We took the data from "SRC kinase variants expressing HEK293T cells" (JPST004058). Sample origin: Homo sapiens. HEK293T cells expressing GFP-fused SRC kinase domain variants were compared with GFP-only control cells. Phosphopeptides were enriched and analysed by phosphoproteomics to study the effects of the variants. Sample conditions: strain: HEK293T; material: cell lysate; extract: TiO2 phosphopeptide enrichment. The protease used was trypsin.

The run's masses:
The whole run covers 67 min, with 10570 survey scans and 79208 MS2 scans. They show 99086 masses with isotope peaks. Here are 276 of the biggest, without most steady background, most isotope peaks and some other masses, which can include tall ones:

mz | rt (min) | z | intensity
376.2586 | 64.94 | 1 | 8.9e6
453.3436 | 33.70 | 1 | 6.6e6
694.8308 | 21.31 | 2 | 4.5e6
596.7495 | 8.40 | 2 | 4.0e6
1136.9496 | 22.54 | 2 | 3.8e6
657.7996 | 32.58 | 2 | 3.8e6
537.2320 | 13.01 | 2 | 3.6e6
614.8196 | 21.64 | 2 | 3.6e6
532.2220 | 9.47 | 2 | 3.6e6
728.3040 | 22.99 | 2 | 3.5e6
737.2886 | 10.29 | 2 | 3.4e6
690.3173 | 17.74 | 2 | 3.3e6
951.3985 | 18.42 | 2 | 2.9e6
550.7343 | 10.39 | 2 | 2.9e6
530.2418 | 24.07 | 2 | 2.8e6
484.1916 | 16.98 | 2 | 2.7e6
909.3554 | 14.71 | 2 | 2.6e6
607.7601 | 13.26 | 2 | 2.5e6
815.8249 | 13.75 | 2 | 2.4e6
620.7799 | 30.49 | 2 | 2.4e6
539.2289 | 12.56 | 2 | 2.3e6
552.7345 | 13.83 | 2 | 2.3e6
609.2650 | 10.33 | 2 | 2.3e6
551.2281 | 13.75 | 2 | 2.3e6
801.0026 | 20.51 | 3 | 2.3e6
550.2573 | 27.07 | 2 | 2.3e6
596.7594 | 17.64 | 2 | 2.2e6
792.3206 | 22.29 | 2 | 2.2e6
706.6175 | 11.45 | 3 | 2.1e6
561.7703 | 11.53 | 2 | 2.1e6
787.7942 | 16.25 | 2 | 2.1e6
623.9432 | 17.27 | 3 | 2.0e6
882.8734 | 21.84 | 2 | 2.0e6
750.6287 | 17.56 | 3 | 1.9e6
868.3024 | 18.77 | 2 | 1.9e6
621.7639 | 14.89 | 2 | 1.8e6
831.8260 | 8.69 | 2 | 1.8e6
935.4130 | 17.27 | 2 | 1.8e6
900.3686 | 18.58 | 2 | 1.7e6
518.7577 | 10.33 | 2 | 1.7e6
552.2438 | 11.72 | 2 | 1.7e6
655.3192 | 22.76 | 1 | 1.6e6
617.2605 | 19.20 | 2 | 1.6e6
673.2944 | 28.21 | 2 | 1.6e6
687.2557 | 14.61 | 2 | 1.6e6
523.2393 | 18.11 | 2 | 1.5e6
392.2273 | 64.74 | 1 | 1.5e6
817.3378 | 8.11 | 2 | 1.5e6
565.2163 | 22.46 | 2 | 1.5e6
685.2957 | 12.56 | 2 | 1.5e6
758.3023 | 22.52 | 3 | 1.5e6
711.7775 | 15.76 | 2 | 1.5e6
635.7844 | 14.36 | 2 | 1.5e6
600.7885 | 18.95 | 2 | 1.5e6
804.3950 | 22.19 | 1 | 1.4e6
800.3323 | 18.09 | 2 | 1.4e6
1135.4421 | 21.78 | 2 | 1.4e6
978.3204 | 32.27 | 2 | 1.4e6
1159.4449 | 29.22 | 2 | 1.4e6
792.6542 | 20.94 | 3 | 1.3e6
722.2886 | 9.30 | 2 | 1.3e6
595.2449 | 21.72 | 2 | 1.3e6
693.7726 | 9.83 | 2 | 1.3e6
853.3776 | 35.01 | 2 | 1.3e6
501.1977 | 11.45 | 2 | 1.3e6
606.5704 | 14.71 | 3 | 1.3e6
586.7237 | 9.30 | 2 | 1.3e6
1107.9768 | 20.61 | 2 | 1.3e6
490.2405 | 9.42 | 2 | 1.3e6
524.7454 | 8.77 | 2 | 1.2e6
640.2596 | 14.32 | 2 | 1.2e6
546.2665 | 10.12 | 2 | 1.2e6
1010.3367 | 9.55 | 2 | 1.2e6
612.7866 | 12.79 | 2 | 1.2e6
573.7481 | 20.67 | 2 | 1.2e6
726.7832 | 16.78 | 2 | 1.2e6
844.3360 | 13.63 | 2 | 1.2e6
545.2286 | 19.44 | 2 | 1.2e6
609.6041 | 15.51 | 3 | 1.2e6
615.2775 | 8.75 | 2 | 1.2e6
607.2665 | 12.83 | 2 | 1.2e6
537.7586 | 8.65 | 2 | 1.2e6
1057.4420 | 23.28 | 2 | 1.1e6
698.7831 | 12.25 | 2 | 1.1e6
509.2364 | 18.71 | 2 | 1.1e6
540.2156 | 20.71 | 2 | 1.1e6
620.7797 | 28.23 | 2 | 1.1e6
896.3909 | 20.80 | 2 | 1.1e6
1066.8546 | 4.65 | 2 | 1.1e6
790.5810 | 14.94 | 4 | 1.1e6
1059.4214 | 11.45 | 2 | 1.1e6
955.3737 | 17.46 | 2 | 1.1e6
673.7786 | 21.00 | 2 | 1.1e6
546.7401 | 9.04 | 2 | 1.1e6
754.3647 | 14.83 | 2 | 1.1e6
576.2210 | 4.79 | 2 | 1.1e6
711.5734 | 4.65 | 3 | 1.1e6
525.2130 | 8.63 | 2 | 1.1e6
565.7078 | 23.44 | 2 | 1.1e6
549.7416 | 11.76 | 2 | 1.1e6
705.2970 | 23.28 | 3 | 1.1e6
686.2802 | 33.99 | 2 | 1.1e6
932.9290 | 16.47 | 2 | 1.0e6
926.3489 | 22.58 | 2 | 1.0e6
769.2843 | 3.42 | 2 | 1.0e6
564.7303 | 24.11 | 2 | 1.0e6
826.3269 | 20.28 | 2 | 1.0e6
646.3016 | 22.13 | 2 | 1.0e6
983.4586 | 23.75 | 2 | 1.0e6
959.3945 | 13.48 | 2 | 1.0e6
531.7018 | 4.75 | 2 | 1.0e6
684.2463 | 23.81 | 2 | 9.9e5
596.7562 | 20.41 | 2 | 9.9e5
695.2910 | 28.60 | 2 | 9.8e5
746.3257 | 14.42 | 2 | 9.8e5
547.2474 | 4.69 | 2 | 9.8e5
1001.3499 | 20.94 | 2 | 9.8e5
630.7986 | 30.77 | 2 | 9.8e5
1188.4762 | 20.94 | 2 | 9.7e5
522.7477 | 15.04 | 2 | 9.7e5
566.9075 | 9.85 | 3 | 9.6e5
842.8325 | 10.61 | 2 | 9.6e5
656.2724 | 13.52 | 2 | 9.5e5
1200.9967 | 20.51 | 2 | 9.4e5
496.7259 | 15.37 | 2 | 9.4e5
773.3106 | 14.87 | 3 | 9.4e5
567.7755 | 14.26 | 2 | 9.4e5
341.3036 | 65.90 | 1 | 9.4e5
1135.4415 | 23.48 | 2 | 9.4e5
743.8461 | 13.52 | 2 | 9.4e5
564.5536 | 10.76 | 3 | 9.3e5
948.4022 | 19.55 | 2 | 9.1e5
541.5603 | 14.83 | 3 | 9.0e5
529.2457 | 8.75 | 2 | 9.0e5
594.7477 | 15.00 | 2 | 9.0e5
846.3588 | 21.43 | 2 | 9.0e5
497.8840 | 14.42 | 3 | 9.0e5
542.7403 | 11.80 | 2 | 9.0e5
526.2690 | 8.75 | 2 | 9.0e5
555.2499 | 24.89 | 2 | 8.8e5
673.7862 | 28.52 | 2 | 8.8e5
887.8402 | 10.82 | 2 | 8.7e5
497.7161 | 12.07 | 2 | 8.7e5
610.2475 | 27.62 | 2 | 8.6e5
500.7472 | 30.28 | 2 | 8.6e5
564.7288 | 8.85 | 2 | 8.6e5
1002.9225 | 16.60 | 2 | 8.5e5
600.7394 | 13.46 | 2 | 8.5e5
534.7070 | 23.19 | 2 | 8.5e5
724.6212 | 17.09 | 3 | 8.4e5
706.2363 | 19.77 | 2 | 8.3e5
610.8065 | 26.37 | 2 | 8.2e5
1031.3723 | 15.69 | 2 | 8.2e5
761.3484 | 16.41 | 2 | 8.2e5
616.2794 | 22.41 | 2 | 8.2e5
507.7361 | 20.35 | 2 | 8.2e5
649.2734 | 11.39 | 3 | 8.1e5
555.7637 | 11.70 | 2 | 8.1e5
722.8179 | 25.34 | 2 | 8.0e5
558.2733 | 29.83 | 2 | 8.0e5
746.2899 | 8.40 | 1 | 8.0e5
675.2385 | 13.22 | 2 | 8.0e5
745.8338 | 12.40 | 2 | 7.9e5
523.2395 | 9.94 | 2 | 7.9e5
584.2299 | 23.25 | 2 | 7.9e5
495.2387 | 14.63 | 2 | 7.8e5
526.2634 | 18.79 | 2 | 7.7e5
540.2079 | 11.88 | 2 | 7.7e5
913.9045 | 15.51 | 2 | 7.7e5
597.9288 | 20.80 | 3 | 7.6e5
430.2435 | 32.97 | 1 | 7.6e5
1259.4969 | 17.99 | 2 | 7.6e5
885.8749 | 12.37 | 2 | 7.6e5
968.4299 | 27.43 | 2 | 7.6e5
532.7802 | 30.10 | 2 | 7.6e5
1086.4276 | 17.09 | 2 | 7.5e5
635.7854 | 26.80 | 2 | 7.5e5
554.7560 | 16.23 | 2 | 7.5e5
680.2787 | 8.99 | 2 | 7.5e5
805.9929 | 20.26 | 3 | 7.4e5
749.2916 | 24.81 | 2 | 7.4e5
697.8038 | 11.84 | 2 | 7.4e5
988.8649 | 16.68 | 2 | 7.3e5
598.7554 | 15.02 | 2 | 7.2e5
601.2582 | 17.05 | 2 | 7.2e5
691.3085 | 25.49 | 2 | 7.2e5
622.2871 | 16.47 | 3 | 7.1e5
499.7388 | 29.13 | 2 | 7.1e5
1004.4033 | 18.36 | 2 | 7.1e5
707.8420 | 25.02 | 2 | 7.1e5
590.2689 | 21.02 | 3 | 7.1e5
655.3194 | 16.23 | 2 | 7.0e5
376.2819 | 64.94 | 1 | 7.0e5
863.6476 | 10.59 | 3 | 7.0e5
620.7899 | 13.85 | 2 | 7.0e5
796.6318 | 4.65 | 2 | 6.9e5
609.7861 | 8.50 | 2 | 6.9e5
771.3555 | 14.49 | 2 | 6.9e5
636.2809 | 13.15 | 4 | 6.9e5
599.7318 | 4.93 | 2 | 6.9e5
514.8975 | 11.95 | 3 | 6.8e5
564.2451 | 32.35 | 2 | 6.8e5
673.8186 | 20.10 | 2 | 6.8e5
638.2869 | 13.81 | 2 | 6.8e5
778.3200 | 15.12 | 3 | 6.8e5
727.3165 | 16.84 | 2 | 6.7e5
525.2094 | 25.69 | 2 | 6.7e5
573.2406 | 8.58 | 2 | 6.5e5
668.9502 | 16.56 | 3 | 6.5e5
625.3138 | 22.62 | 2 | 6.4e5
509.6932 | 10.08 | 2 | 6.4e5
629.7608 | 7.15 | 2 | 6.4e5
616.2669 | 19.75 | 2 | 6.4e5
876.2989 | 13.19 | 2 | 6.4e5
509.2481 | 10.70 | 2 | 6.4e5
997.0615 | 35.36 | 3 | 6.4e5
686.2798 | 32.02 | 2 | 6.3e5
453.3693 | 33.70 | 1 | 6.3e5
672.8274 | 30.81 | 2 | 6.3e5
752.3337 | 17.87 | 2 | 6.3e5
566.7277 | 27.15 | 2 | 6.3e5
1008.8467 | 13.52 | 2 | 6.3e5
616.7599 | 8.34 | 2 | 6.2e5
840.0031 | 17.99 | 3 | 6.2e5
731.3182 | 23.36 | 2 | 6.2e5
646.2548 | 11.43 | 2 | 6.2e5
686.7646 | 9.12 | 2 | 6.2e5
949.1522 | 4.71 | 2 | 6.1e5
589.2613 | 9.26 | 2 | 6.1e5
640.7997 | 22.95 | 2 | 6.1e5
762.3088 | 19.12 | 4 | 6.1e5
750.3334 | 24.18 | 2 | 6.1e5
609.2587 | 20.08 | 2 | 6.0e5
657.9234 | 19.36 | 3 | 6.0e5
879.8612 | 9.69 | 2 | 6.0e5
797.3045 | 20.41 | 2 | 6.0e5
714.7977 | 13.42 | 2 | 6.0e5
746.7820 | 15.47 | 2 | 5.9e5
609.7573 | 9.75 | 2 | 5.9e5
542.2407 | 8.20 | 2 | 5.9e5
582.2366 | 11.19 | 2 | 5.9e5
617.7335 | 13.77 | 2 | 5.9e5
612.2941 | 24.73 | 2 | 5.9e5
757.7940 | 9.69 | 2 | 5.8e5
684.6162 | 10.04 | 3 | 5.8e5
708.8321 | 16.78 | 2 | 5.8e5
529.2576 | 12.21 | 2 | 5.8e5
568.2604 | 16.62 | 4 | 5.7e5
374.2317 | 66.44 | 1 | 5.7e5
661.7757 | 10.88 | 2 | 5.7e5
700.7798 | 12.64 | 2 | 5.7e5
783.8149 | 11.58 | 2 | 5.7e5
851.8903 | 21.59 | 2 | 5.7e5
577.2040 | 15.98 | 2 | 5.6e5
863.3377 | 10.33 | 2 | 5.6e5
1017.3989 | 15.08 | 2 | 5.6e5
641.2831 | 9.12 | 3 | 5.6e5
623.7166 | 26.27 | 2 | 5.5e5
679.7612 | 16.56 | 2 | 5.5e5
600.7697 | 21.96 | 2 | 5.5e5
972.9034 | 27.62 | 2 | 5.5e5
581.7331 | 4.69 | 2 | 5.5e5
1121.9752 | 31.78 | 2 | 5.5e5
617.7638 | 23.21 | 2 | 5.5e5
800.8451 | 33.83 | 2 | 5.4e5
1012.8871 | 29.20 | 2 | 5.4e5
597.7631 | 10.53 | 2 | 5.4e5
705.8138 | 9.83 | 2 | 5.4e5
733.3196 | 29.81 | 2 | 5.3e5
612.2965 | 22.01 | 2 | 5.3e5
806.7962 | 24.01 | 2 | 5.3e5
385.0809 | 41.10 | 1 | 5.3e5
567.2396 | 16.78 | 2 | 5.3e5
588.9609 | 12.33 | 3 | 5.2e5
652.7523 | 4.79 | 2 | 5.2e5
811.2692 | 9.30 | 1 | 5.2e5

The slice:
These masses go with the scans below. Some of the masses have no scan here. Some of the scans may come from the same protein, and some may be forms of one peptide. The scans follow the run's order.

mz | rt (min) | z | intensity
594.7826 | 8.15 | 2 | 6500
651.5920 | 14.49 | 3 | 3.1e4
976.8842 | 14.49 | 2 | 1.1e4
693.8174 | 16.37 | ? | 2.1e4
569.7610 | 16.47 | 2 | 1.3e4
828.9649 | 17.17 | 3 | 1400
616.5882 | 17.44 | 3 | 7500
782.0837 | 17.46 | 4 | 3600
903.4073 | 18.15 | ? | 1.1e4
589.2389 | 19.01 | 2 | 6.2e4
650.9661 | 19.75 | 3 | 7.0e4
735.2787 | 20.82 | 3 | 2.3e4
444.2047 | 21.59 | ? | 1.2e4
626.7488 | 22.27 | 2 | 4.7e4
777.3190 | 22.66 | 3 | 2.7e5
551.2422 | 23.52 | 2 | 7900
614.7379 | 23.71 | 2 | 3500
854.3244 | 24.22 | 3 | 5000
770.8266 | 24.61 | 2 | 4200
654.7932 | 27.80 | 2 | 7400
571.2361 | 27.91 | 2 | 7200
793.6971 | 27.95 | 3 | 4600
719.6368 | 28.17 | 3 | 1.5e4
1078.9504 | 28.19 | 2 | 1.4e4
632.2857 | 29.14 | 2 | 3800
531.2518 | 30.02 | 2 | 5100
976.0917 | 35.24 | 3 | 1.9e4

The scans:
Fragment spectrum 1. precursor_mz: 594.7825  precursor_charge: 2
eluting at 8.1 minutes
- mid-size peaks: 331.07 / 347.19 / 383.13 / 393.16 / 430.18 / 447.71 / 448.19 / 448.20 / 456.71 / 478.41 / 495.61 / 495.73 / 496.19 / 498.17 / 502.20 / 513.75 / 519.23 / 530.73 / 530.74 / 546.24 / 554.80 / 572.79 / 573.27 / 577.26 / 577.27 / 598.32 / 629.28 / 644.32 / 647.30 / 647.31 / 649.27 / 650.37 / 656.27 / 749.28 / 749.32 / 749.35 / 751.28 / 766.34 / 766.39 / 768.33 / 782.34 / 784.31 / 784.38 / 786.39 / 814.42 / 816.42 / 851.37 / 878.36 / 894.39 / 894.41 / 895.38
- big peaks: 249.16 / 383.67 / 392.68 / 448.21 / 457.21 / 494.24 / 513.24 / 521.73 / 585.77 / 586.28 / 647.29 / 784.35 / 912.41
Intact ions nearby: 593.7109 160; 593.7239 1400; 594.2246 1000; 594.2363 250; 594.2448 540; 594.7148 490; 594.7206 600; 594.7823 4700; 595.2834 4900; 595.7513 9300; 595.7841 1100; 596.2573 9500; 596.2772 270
Matched peaks: {"y5-18(2+)": 383.67, "y5(2+)": 392.68, "y6-18(2+)": 447.71, "y6-17(2+)": 448.20, "y6(2+)": 456.71, "b7(2+)": 521.73, "y3": 546.24, "y4-18": 629.28, "y4": 647.29, "y5-18": 766.34, "y5": 784.35, "y6-18": 894.41, "y6-17": 895.38, "y6": 912.41}
Top candidate: YIQHTY(ph)RK
Conf.: 0.99
Could also be: none close
Source protein: Rho GDP-dissociation inhibitor 1 (ARHGDIA, P52565)

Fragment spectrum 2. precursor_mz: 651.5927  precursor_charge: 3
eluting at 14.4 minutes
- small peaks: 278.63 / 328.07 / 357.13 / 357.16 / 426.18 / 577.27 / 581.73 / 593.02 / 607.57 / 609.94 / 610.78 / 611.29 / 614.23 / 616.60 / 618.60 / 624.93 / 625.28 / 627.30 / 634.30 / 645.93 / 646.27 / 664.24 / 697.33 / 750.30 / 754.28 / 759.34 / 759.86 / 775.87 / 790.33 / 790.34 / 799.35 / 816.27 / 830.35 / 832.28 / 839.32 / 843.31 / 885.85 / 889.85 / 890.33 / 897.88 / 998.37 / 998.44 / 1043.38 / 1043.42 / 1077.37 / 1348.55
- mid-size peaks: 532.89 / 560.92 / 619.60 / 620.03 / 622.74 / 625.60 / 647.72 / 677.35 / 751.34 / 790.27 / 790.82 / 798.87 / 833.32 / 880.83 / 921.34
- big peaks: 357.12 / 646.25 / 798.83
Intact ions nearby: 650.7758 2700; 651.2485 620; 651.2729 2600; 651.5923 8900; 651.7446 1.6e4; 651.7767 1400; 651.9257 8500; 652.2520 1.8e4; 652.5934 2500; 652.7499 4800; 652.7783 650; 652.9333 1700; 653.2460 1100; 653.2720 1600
Matched peaks: {"b2": 357.12, "a3": 426.18, "y12(3+)": 532.89, "b9(2+)": 664.24, "y11(2+)": 750.30, "y12(2+)": 798.83, "b13-18(2+)": 880.83, "y7": 998.37}
Top candidate: IY(ph)PSREEY(ph)EAHQDR
Conf.: 0.90
Could also be: none close
Source protein: E3 ubiquitin-protein ligase RING1 (RING1, Q06587)

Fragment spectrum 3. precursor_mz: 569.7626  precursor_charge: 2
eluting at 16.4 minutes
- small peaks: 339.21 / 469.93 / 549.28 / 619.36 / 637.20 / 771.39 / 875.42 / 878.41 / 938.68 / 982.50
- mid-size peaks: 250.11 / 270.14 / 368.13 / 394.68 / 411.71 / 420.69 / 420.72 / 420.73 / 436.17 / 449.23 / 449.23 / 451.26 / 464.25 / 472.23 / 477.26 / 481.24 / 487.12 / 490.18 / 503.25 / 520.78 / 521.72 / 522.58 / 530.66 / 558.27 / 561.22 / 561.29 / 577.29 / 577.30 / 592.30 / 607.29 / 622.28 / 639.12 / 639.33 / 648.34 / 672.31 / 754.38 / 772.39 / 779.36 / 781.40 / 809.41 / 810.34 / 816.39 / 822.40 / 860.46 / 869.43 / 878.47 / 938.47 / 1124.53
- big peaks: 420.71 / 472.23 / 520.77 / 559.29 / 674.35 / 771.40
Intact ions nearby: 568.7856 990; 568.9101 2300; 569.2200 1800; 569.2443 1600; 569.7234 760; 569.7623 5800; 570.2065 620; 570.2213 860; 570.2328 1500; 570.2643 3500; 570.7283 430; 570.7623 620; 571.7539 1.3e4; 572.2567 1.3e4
Matched peaks: {"b3-98": 270.14, "b3": 368.13, "y8-98(2+)": 420.71, "y4": 449.23, "b5-98": 464.25, "y9-98(2+)": 477.26, "parent-98(2+)": 520.77, "y5-18": 559.29, "y5": 577.29, "y6": 674.35, "y7-17": 754.38, "y7": 771.40}
Top candidate: SLS(ph)PPQSQSK
Conf.: 0.98
Could also be: none close
Source protein: BAR/IMD domain-containing adapter protein 2 (BAIAP2, Q9UQB8)

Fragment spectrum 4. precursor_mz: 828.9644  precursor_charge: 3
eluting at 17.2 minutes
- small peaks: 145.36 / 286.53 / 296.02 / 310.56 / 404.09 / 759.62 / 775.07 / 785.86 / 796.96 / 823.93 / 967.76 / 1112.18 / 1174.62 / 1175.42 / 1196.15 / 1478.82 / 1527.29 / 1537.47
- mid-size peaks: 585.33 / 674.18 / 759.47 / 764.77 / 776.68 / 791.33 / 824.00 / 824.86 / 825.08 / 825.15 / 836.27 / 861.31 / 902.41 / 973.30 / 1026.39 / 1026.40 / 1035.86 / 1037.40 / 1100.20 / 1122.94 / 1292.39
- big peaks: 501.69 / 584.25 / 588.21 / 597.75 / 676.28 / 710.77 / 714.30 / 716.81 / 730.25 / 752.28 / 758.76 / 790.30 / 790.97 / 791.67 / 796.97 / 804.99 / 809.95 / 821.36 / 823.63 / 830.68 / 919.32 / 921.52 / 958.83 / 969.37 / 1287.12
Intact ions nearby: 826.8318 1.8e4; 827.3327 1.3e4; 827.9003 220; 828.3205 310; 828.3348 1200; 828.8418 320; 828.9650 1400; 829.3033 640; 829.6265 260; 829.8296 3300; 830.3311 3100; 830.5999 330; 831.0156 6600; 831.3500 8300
Matched peaks: {"b12(2+)": 597.75, "y13(2+)": 730.25, "y14(2+)": 758.76, "b17(2+)": 861.31, "b9": 969.37, "b10": 1026.40}
Top candidate: DGDHVC(cam)SPTGPASSS(ph)GEDDDEDR
Conf.: 0.30
Could also be: DGDHVC(cam)SPTGPASS(ph)SGEDDDEDR [0.20]; DGDHVC(cam)SPTGPAS(ph)SSGEDDDEDR [0.10]
The peaks do not settle the modification site.
Source protein: Phospholipase DDHD1 (DDHD1, Q8NEL9), if the peptide is right

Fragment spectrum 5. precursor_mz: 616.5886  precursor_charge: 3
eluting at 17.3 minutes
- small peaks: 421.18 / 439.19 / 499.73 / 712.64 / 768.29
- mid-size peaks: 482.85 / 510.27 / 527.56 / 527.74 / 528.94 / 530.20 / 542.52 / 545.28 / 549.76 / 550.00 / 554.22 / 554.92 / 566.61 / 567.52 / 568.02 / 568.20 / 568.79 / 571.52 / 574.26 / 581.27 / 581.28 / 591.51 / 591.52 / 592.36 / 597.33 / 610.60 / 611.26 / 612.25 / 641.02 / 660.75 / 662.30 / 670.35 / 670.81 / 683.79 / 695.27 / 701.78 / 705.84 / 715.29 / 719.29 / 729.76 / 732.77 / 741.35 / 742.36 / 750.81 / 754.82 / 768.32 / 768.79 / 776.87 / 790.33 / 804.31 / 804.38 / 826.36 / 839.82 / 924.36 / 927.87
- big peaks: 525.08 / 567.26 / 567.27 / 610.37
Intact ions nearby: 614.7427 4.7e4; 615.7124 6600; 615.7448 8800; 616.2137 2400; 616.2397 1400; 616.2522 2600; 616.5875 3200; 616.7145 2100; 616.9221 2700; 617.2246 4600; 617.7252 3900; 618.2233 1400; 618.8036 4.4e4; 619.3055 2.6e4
Matched peaks: {"b7-18": 510.27, "y5": 581.28, "y12(2+)": 660.75, "y14-98(2+)": 683.79, "y15-98(2+)": 719.29, "y14(2+)": 732.77, "y16-98(2+)": 754.82, "y15(2+)": 768.29, "y17-98(2+)": 790.33, "y8-98": 804.38}
Top candidate: VAAAAGSGPS(ph)PPGS(ph)PGHDR
Conf.: 0.80
Could also be: VAAAAGS(ph)GPSPPGS(ph)PGHDR [0.05]
The peaks do not settle the modification site.
Source protein: Phosphatidylinositol 4-kinase type 2-alpha (PI4K2A, Q9BTU6)

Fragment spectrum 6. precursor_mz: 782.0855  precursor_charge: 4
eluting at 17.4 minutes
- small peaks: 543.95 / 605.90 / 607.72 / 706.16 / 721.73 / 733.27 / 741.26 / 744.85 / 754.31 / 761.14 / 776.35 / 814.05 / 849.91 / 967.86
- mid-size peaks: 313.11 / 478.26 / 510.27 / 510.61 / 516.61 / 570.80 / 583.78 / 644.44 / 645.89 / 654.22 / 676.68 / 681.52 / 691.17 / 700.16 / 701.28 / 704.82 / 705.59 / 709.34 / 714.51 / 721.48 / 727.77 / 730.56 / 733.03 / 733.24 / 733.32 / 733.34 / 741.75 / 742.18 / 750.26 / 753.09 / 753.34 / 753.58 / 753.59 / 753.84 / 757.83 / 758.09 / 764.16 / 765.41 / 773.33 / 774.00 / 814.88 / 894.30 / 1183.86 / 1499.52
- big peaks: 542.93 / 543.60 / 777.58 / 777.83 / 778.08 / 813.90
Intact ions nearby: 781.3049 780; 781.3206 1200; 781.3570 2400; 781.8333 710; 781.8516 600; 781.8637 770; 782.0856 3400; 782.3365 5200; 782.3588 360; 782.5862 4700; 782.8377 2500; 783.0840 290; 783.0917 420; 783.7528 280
Matched peaks: none made
Top candidate: unassigned

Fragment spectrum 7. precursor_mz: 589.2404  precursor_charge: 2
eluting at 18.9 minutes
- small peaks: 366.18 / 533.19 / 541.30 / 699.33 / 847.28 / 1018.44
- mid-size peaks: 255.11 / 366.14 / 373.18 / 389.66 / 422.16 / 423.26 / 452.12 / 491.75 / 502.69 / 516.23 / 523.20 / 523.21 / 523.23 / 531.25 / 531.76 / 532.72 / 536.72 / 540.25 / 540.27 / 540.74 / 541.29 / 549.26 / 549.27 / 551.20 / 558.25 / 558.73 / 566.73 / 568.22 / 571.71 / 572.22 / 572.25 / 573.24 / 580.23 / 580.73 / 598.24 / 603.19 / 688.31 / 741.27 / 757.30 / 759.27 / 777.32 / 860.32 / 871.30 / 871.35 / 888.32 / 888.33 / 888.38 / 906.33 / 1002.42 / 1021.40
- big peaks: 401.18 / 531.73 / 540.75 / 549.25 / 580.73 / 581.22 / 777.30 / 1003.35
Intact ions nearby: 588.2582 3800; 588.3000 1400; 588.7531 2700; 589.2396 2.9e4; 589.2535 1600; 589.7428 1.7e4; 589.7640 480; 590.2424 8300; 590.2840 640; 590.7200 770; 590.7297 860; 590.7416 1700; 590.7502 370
Matched peaks: {"b2-17": 255.11, "a3": 373.18, "b3": 401.18, "y7-17(2+)": 523.21, "y7(2+)": 531.73, "parent-98(2+)": 540.25, "parent-18(2+)": 580.23, "parent-17(2+)": 580.73, "internal PY(ph)FD": 603.19, "b5": 741.27, "y5": 777.30, "b6-17": 871.30, "b6": 888.33, "y6": 906.33, "b7": 1003.35}
Top candidate: DREPY(ph)FDR
Conf.: 0.99
Could also be: none close
Source protein: YLP motif-containing protein 1 (YLPM1, P49750)

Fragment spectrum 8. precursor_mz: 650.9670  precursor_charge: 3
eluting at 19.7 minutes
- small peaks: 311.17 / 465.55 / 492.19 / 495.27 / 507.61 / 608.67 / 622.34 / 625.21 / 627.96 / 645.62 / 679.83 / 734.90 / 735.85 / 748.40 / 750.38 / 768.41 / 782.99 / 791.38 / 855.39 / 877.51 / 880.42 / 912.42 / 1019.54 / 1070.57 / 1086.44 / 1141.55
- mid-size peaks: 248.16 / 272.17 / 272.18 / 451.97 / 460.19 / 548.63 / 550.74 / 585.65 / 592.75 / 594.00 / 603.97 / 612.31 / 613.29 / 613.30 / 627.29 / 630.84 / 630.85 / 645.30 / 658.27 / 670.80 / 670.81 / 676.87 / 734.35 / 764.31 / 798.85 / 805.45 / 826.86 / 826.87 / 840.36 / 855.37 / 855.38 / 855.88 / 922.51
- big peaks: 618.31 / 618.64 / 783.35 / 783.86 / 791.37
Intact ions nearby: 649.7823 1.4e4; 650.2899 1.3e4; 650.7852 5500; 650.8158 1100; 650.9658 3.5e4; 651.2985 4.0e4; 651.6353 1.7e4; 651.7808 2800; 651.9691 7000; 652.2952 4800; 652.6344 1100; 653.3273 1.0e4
Matched peaks: {"y2": 272.17, "y5-98": 495.27, "parent-98(3+)": 618.31, "y17(3+)": 627.29, "b13-98(2+)": 630.84, "parent-17(3+)": 645.30, "b13(2+)": 679.83, "y13-98(2+)": 734.35, "b8-18": 750.38, "b8": 768.41, "y13(2+)": 783.35, "y13(2+)+i": 783.86, "b16-98(2+)": 791.37, "y14(2+)": 826.87, "b16(2+)": 840.36, "y15(2+)": 855.37, "y9": 1086.44}
Top candidate: AGLGSPERPPKTS(ph)PGS(ph)PR
Conf.: 0.75
Could also be: AGLGSPERPPKT(ph)SPGS(ph)PR [0.10]
The peaks do not settle the modification site.
Source protein: Coiled-coil domain-containing protein 86 (CCDC86, Q9H6F5)

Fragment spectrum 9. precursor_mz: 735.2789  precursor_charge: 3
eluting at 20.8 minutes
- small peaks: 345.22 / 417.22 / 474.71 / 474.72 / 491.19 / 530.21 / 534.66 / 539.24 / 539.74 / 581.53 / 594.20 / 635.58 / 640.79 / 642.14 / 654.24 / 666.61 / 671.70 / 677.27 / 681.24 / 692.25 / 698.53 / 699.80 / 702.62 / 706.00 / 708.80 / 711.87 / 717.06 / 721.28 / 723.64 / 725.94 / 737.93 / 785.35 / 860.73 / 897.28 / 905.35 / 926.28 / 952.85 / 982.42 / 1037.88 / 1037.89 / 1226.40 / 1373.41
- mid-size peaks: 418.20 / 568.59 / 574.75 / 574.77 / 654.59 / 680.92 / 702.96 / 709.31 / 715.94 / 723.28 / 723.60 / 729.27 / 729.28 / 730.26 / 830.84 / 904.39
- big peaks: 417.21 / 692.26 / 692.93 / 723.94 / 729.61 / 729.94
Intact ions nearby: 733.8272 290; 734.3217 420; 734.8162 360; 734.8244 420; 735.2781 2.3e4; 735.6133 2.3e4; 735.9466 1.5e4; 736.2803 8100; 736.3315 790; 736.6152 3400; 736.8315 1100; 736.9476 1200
Matched peaks: {"y3": 345.22, "y7(2+)": 417.21, "y8(2+)": 474.72, "y9(2+)": 539.24, "y9(2+)+i": 539.74, "y10(2+)": 574.75, "y16(3+)": 654.24, "y17(3+)": 692.26, "y12-18(2+)": 699.80, "parent-98(3+)": 702.62, "parent-98(3+)+i": 702.96, "y12(2+)": 708.80, "y12(2+)+i": 709.31, "parent-18(3+)": 729.28, "parent-17(3+)": 729.61, "parent-17(3+)+i": 729.94, "y14(2+)": 830.84, "y17(2+)": 1037.89}
Top candidate: (ac)-SNGY(ph)EDHMAEDC(cam)RGDIGR
Conf.: 0.80
Could also be: (ac)-S(ph)NGYEDHMAEDC(cam)RGDIGR [0.10]
The peaks do not settle the modification site.
Source protein: ELAV-like protein 1 (ELAVL1, Q15717)

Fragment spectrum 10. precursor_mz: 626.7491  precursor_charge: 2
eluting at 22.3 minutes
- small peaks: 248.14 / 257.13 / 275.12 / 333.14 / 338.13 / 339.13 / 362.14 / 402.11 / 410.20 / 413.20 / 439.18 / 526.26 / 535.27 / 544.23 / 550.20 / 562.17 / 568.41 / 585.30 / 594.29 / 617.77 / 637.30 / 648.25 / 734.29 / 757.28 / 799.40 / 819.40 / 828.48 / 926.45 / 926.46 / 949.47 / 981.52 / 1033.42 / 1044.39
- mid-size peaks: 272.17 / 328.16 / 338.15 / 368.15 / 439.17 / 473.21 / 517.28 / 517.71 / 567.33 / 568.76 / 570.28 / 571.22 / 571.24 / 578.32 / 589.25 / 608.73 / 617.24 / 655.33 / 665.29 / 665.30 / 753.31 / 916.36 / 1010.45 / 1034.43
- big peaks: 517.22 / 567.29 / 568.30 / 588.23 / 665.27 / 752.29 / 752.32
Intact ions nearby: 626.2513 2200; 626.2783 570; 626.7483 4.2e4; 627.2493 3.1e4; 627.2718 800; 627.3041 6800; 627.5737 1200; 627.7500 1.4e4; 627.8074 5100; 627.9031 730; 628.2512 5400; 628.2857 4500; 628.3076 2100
Matched peaks: {"y2": 272.17, "y5(2+)": 333.14, "b3": 338.13, "y6-17(2+)": 368.15, "y3": 439.17, "y4-18": 550.20, "y5-98": 567.29, "y9(2+)": 571.24, "b5": 588.23, "y5": 665.27, "y6-18": 734.29, "y6": 752.29, "y8": 1044.39}
Top candidate: (pyro)-QPEYSPES(ph)PR
Conf.: 0.99
Could also be: none close
Source protein: Coiled-coil domain-containing protein 86 (CCDC86, Q9H6F5)

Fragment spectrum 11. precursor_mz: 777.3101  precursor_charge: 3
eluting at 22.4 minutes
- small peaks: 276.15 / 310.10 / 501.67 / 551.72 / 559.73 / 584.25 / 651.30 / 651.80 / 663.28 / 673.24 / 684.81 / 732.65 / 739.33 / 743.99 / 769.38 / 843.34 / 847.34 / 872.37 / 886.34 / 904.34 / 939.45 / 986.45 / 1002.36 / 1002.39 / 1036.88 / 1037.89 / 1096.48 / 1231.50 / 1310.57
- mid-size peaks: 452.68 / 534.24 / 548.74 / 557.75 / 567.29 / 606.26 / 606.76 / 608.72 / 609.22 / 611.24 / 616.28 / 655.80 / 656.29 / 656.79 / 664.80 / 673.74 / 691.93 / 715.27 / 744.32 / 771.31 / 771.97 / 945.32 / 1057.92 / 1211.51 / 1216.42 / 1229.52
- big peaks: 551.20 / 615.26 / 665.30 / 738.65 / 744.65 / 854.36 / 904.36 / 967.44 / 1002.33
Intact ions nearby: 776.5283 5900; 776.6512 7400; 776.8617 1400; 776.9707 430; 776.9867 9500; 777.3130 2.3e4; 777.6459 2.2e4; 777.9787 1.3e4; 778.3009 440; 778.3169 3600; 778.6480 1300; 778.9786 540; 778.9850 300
Matched peaks: none made
Top candidate: no reliable match

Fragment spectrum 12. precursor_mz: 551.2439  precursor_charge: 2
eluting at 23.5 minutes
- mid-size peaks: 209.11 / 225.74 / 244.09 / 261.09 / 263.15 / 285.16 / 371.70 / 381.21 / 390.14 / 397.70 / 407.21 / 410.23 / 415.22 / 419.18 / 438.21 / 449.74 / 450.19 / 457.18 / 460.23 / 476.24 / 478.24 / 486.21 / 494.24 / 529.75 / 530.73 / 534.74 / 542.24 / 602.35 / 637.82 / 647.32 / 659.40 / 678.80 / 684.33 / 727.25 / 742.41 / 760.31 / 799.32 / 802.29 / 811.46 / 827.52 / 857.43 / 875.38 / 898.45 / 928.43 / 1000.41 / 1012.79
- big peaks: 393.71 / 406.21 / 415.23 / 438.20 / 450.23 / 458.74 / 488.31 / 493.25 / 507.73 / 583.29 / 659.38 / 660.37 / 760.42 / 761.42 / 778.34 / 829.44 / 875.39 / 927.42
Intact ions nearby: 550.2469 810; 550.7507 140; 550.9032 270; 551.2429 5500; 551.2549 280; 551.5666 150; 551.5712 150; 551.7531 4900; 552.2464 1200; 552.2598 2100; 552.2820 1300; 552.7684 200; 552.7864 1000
Matched peaks: {"b3-98": 244.09, "internal GNL": 285.16, "y8-98(2+)": 415.23, "y9-98(2+)": 458.74, "y4": 488.31, "y9(2+)": 507.73, "parent-18(2+)": 542.24, "y5": 602.35, "y6": 659.38, "y7-18": 742.41, "y7": 760.42, "y8-98": 829.44, "y8": 927.42}
Top candidate: SSS(ph)TGNLLDK
Conf.: 0.95
Could also be: none close
Source protein: BAR/IMD domain-containing adapter protein 2 (BAIAP2, Q9UQB8)

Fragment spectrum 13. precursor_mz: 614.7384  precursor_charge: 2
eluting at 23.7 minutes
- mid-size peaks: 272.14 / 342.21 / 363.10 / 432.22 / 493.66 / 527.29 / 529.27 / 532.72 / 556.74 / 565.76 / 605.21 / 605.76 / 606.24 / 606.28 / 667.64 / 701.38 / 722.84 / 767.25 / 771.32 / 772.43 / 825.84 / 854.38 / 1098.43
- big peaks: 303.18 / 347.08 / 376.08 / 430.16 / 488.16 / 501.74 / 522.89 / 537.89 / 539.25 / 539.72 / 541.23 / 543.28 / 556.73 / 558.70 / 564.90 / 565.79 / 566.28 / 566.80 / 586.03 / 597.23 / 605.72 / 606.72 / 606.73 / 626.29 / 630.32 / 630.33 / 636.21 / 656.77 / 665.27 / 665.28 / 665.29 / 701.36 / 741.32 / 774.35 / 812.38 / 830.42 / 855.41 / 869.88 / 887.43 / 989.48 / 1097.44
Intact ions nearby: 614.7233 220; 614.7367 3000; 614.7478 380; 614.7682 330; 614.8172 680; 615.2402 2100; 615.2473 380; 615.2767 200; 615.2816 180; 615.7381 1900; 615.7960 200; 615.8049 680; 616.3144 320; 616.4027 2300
Matched peaks: {"a2": 347.08, "b3": 488.16, "y4": 539.25, "y5": 626.29, "y6": 741.32, "y7": 854.38, "y8": 1097.44}
Top candidate: MY(ph)IDSYNSR
Conf.: 0.99
Could also be: none close
Source protein: NADH dehydrogenase [ubiquinone] 1 alpha subcomplex assembly factor 3 (NDUFAF3, Q9BU61)

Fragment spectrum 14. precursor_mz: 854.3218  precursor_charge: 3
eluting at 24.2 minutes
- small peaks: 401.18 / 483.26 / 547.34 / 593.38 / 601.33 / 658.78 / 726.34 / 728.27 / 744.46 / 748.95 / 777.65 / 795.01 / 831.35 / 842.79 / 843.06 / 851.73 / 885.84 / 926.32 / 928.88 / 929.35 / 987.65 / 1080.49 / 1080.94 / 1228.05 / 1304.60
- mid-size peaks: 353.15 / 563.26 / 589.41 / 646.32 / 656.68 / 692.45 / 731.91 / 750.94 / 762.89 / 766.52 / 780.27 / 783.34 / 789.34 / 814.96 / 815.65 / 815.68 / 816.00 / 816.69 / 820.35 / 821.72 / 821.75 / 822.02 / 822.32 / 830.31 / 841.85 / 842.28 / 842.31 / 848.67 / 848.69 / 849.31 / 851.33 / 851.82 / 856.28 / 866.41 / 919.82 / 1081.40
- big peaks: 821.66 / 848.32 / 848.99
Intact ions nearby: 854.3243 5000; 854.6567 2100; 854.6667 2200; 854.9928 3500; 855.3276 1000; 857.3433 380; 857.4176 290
Matched peaks: {"b3": 401.18, "parent-98(3+)": 821.66, "y13-98(2+)": 831.35, "parent-18(3+)": 848.32, "y14(2+)": 928.88, "y6-18": 929.35}
Top candidate: ERDHS(ph)PTPSVFNS(ph)DEERY(ph)R
Conf.: 0.15
Could also be: ERDHS(ph)PTPS(ph)VFNSDEERY(ph)R [0.15]; ERDHS(ph)PT(ph)PSVFNSDEERY(ph)R [0.05]; ERDHS(ph)PTPS(ph)VFNS(ph)DEERYR [0.05]
The peaks do not settle the modification site.
Source protein: Pre-mRNA 3'-end-processing factor FIP1 (FIP1L1, Q6UN15), if the peptide is right

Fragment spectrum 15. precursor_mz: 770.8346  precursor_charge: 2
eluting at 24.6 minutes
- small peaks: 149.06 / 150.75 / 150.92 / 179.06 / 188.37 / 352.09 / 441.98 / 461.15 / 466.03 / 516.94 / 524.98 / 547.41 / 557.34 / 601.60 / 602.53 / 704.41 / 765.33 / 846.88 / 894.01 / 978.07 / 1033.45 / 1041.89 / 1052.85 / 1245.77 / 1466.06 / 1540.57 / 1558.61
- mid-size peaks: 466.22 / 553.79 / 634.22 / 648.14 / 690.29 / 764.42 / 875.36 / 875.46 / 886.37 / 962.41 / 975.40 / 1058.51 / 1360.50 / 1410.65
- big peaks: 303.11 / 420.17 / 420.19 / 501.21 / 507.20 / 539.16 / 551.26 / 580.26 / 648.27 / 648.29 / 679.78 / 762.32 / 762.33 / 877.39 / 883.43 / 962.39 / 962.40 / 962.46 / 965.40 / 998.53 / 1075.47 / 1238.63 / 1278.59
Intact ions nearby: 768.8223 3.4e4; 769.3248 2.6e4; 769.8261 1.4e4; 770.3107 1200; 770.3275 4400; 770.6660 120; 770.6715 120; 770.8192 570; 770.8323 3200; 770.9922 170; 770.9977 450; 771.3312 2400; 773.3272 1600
Matched peaks: {"b3": 303.11, "b6-18": 648.27, "y11(2+)": 648.29, "y5": 690.29, "parent-17(2+)": 762.32, "y7": 875.36, "y8": 962.40, "b9": 965.40, "y9": 1075.47}
Top candidate: MNGYISNANY(ph)SVK
Conf.: 0.98
Could also be: none close
Source protein: DNA mismatch repair protein Mlh1 (MLH1, P40692)

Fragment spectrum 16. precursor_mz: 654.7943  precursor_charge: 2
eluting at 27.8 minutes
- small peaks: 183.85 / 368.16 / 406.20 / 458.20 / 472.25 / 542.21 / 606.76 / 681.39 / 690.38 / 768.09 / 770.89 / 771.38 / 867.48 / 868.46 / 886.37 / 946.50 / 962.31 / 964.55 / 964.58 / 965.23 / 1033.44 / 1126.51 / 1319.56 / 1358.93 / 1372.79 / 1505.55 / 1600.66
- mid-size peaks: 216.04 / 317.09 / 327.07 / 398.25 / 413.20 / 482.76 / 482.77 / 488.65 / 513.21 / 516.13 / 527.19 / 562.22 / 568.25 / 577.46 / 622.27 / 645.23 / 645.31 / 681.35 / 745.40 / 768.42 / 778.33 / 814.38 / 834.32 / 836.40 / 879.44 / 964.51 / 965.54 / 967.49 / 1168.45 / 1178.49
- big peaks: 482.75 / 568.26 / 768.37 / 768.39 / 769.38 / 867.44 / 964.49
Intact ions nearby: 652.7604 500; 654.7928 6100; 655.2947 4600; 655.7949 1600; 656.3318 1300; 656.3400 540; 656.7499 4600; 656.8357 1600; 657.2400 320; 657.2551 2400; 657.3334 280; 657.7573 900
Matched peaks: {"a2": 317.09, "b2-18": 327.07, "internal IYE": 406.20, "y8(2+)": 482.75, "y4": 568.26, "y5": 681.35, "y6": 768.37, "y7": 867.44, "b7-18": 886.37, "y8-18": 946.50, "y8": 964.49, "b8": 1033.44}
Top candidate: YT(ph)PVSIYEEK
Conf.: 0.60
Could also be: Y(ph)TPVSIYEEK [0.40]
The peaks do not settle the modification site.
Source protein: Cysteine-rich protein 2-binding protein (KAT14, Q9H8E8)

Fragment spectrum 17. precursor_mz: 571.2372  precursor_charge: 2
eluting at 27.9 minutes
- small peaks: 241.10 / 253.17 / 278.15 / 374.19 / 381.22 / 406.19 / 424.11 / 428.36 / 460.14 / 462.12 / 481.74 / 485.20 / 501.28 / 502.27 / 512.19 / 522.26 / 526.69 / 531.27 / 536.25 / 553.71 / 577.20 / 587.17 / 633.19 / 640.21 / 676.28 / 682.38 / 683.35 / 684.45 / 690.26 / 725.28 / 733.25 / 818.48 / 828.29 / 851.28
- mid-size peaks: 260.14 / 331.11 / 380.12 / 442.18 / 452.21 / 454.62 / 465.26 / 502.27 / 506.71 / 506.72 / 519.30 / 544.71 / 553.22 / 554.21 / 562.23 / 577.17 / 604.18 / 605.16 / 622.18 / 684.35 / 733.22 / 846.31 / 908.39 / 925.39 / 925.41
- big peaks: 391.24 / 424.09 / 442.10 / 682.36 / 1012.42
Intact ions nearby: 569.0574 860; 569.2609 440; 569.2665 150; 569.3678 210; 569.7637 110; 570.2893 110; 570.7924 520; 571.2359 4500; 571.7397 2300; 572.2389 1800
Matched peaks: {"y2": 278.15, "y3": 391.24, "b3-18": 442.10, "y4-17": 502.27, "y7(2+)": 506.72, "y4": 519.30, "parent-18(2+)": 562.23, "b4-18": 605.16, "y5": 682.36, "b5-18": 733.22, "b6-18": 846.31, "y6": 925.39, "y7": 1012.42}
Top candidate: ESY(ph)YQLMK
Conf.: 0.99
Could also be: none close
Source protein: Spermidine synthase (SRM, P19623)

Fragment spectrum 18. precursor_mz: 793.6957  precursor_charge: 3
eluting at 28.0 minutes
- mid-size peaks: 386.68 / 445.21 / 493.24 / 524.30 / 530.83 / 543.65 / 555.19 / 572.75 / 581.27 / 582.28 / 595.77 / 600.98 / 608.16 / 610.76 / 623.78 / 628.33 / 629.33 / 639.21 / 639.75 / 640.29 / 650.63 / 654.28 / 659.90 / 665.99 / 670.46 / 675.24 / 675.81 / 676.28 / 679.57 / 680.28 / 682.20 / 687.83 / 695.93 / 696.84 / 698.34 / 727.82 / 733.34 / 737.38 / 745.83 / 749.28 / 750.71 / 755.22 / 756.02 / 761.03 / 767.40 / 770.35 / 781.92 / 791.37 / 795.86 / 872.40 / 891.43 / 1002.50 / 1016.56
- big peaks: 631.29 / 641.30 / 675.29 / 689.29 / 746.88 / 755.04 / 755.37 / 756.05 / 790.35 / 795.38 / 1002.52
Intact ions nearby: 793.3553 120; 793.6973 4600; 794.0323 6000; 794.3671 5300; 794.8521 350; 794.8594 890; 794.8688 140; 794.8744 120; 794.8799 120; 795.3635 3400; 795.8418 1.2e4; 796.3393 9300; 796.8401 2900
Matched peaks: {"y7-18(2+)": 386.68, "y8(2+)": 445.21, "y9-17(2+)": 493.24, "b5": 581.27, "y12(2+)": 628.33, "b12(2+)": 639.75, "b13-98(2+)": 640.29, "y6-18": 675.29, "y6-17": 676.28, "b13-18(2+)": 680.28, "b13(2+)": 689.29, "b14-98(2+)": 696.84, "b14(2+)": 745.83, "parent-98(3+)": 761.03, "y7": 790.35, "b15(2+)": 795.38, "y8-17": 872.40, "y9": 1002.52}
Top candidate: NDHLTSTTSS(ph)PGVIVPESSENK
Conf.: 0.40
Could also be: NDHLTS(ph)TTSSPGVIVPESSENK [0.20]; NDHLTSTTS(ph)SPGVIVPESSENK [0.15]; NDHLTST(ph)TSSPGVIVPESSENK [0.05]
The peaks do not settle the modification site.
Source protein: Geminin (GMNN, O75496), if the peptide is right

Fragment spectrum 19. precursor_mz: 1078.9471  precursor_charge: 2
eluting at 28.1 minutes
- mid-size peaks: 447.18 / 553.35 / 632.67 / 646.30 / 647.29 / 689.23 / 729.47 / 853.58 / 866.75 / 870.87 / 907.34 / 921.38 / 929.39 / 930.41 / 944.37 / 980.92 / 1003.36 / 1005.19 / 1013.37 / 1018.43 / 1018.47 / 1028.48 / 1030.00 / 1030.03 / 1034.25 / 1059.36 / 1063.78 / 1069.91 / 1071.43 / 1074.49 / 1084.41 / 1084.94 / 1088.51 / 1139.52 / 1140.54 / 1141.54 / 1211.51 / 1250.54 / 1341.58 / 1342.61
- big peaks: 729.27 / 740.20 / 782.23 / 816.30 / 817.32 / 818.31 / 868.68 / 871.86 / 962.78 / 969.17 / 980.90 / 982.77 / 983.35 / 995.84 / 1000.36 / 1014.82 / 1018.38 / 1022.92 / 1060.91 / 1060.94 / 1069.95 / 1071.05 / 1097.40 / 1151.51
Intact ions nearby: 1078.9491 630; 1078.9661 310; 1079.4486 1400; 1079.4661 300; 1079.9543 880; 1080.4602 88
Matched peaks: {"b6": 647.29, "y5": 729.27, "y6": 816.30, "y13(2+)": 870.87, "y14(2+)": 921.38, "y7": 929.39, "b8-18": 1000.36, "b8": 1018.38, "parent-18(2+)": 1069.95, "b9-18": 1097.40, "y9": 1139.52, "y10-17": 1250.54, "b11": 1341.58}
Top candidate: LSDTTEY(ph)QPILSSY(ph)SHR
Conf.: 0.85
Could also be: none close
Source protein: Regulation of nuclear pre-mRNA domain-containing protein 2 (RPRD2, Q5VT52)

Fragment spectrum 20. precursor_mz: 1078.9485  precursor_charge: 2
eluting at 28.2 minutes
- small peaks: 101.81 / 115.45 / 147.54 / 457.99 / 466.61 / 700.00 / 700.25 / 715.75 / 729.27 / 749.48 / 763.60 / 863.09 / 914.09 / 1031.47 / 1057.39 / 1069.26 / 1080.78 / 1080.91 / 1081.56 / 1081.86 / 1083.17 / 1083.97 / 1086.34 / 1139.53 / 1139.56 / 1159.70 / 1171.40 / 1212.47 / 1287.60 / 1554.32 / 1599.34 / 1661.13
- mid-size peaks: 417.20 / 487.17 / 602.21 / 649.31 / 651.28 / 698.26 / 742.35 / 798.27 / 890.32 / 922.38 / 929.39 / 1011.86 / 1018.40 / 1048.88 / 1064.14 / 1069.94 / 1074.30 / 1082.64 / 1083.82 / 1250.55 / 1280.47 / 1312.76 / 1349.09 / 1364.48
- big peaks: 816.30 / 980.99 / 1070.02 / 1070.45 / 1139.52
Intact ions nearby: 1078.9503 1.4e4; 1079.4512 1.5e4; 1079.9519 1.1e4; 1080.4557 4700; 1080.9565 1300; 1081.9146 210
The same precursor as scan 19 and at about the same time. The peaks in common include that scan's b8, y5, y6, y7 and y9.
Matched peaks: {"b4": 417.20, "y5": 729.27, "y6": 816.30, "b7": 890.32, "y7": 929.39, "b8": 1018.40, "parent-18(2+)": 1069.94, "parent-17(2+)": 1070.45, "y9": 1139.52, "y10-17": 1250.55}
Top candidate: LSDTTEY(ph)QPILSSY(ph)SHR
Conf.: 0.85
Could also be: none close
Source protein: Regulation of nuclear pre-mRNA domain-containing protein 2 (RPRD2, Q5VT52)

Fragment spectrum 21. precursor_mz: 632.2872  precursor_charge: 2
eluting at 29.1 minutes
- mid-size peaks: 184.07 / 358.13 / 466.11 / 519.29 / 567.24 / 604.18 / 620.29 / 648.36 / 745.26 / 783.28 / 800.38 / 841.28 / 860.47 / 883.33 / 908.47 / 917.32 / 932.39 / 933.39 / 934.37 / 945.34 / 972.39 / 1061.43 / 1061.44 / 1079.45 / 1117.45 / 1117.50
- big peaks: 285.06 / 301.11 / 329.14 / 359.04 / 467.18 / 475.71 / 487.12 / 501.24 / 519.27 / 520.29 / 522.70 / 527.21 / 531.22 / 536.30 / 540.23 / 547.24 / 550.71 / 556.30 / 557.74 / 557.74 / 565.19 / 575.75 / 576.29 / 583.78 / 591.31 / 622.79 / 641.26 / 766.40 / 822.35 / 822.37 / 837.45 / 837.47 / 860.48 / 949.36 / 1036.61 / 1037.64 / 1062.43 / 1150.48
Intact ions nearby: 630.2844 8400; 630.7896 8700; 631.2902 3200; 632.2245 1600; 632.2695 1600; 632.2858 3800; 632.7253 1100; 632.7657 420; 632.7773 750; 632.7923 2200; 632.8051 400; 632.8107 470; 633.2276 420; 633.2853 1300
Matched peaks: {"y7(2+)": 475.71, "internal QY(ph)D": 487.12, "y8-18(2+)": 531.22, "y8(2+)": 540.23, "y9-17(2+)": 567.24, "y9(2+)": 575.75, "y6": 822.35, "y7-18": 932.39, "y7-17": 933.39, "y8-18": 1061.43, "y8-17": 1062.43, "y8": 1079.45, "b9": 1117.45, "y9": 1150.48}
Top candidate: LAEQY(ph)DAFVK
Conf.: 0.99
Could also be: none close
Source protein: Akirin-2 (AKIRIN2, Q53H80)

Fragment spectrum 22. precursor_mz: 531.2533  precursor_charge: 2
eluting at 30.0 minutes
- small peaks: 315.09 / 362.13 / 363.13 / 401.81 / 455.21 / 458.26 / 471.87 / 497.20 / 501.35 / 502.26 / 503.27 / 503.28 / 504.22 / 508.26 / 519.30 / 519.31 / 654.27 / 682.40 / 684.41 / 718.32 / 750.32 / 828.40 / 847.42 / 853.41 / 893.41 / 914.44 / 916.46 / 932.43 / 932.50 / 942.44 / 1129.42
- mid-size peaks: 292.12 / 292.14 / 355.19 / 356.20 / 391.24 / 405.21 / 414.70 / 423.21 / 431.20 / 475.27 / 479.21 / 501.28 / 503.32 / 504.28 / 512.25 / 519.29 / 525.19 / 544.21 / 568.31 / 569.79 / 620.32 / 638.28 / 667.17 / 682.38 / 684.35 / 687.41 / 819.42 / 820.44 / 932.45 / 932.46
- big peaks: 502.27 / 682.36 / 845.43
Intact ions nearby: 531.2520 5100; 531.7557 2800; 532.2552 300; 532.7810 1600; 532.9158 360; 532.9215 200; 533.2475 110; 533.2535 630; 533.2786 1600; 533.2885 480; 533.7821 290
Against scan 17, the neutral mass is about 79.97 Da lighter. The peaks in common include scan 17's y3, y4 and y5. Moved by the same mass: that scan's y6 to 845.43, y7 to 932.46.
Matched peaks: {"b3-18": 362.13, "y3": 391.24, "internal YQL": 405.21, "y6-17(2+)": 414.70, "y6(2+)": 423.21, "y4-18": 501.28, "y4-17": 502.27, "y4": 519.29, "b4-18": 525.19, "y5": 682.36, "y6-17": 828.40, "y6": 845.43, "y7-18": 914.44, "y7": 932.46}
Top candidate: ESYYQLMK
Conf.: 0.99
Could also be: none close
Source protein: Spermidine synthase (SRM, P19623)

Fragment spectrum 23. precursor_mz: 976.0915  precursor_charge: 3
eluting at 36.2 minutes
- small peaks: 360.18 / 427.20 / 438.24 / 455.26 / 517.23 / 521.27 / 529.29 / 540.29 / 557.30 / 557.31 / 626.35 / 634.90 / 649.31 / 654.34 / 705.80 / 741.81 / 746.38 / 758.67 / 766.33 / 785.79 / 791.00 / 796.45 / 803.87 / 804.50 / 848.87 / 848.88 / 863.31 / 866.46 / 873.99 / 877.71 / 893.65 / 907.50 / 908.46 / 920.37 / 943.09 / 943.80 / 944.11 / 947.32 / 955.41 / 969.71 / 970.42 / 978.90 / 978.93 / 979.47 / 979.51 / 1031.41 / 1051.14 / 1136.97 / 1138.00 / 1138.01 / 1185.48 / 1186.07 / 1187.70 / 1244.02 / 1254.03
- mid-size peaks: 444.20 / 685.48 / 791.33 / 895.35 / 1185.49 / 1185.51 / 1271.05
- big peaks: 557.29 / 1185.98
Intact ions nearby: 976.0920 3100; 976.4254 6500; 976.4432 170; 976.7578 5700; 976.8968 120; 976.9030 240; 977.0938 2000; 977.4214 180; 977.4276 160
Matched peaks: {"b5": 444.20, "y5-17": 517.23, "a6": 529.29, "b6": 557.29, "b7": 654.34, "b16-17(2+)": 848.87, "b18(2+)": 970.42, "y17(2+)": 1031.41, "y19(2+)": 1136.97, "y20(2+)": 1185.49, "b22(2+)": 1254.03}
Top candidate: TGDLGIPPNPEDRSPS(ph)PEPIY(ph)NSEGK
Conf.: 0.20
Could also be: TGDLGIPPNPEDRS(ph)PSPEPIY(ph)NSEGK [0.10]; TGDLGIPPNPEDRSPS(ph)PEPIYNS(ph)EGK [0.10]; TGDLGIPPNPEDRS(ph)PS(ph)PEPIYNSEGK [0.10]
The peaks do not settle the modification site.
Source protein: Splicing factor 1 (SF1, Q15637), if the peptide is right

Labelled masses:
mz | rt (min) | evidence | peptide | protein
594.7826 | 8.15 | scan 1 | YIQHTY(ph)RK | ARHGDIA
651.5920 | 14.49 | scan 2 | IY(ph)PSREEY(ph)EAHQDR | RING1
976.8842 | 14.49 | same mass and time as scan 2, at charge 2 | IY(ph)PSREEY(ph)EAHQDR | RING1
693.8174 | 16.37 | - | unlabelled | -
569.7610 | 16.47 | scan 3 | SLS(ph)PPQSQSK | BAIAP2
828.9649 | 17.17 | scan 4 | DGDHVC(cam)SPTGPASSS(ph)GEDDDEDR (only a guess) | DDHD1, if the peptide is right
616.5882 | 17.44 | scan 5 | VAAAAGSGPS(ph)PPGS(ph)PGHDR (site uncertain) | PI4K2A
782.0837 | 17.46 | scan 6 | unlabelled | -
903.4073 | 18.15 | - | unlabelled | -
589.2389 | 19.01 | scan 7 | DREPY(ph)FDR | YLPM1
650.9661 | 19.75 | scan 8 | AGLGSPERPPKTS(ph)PGS(ph)PR (site uncertain) | CCDC86
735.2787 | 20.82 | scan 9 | (ac)-SNGY(ph)EDHMAEDC(cam)RGDIGR (site uncertain) | ELAVL1
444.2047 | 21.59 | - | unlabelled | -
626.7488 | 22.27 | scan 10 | (pyro)-QPEYSPES(ph)PR | CCDC86
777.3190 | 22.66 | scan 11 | unlabelled | -
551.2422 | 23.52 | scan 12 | SSS(ph)TGNLLDK | BAIAP2
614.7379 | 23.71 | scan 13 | MY(ph)IDSYNSR | NDUFAF3
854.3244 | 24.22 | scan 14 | ERDHS(ph)PTPSVFNS(ph)DEERY(ph)R (only a guess) | FIP1L1, if the peptide is right
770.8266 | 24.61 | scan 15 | MNGYISNANY(ph)SVK | MLH1
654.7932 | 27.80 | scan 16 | YT(ph)PVSIYEEK (site uncertain) | KAT14
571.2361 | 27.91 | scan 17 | ESY(ph)YQLMK | SRM
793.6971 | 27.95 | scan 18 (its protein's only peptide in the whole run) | NDHLTSTTSS(ph)PGVIVPESSENK (only a guess) | GMNN, if the peptide is right (rests on one peptide)
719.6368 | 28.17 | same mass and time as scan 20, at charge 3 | LSDTTEY(ph)QPILSSY(ph)SHR | RPRD2
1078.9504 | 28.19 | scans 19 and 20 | LSDTTEY(ph)QPILSSY(ph)SHR | RPRD2
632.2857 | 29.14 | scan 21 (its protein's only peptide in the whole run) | LAEQY(ph)DAFVK | AKIRIN2 (rests on one peptide)
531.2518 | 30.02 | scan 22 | ESYYQLMK | SRM
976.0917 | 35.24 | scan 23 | TGDLGIPPNPEDRSPS(ph)PEPIY(ph)NSEGK (only a guess) | SF1, if the peptide is right

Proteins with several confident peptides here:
- Scans 3 and 12: 2 peptides of BAR/IMD domain-containing adapter protein 2 (BAIAP2, Q9UQB8). These scans cover residues 323-332 and 452-461 of its 552 residues.
- Scans 8 and 10: 2 peptides of Coiled-coil domain-containing protein 86 (CCDC86, Q9H6F5). These scans cover residues 54-71 and 106-115 of its 360 residues.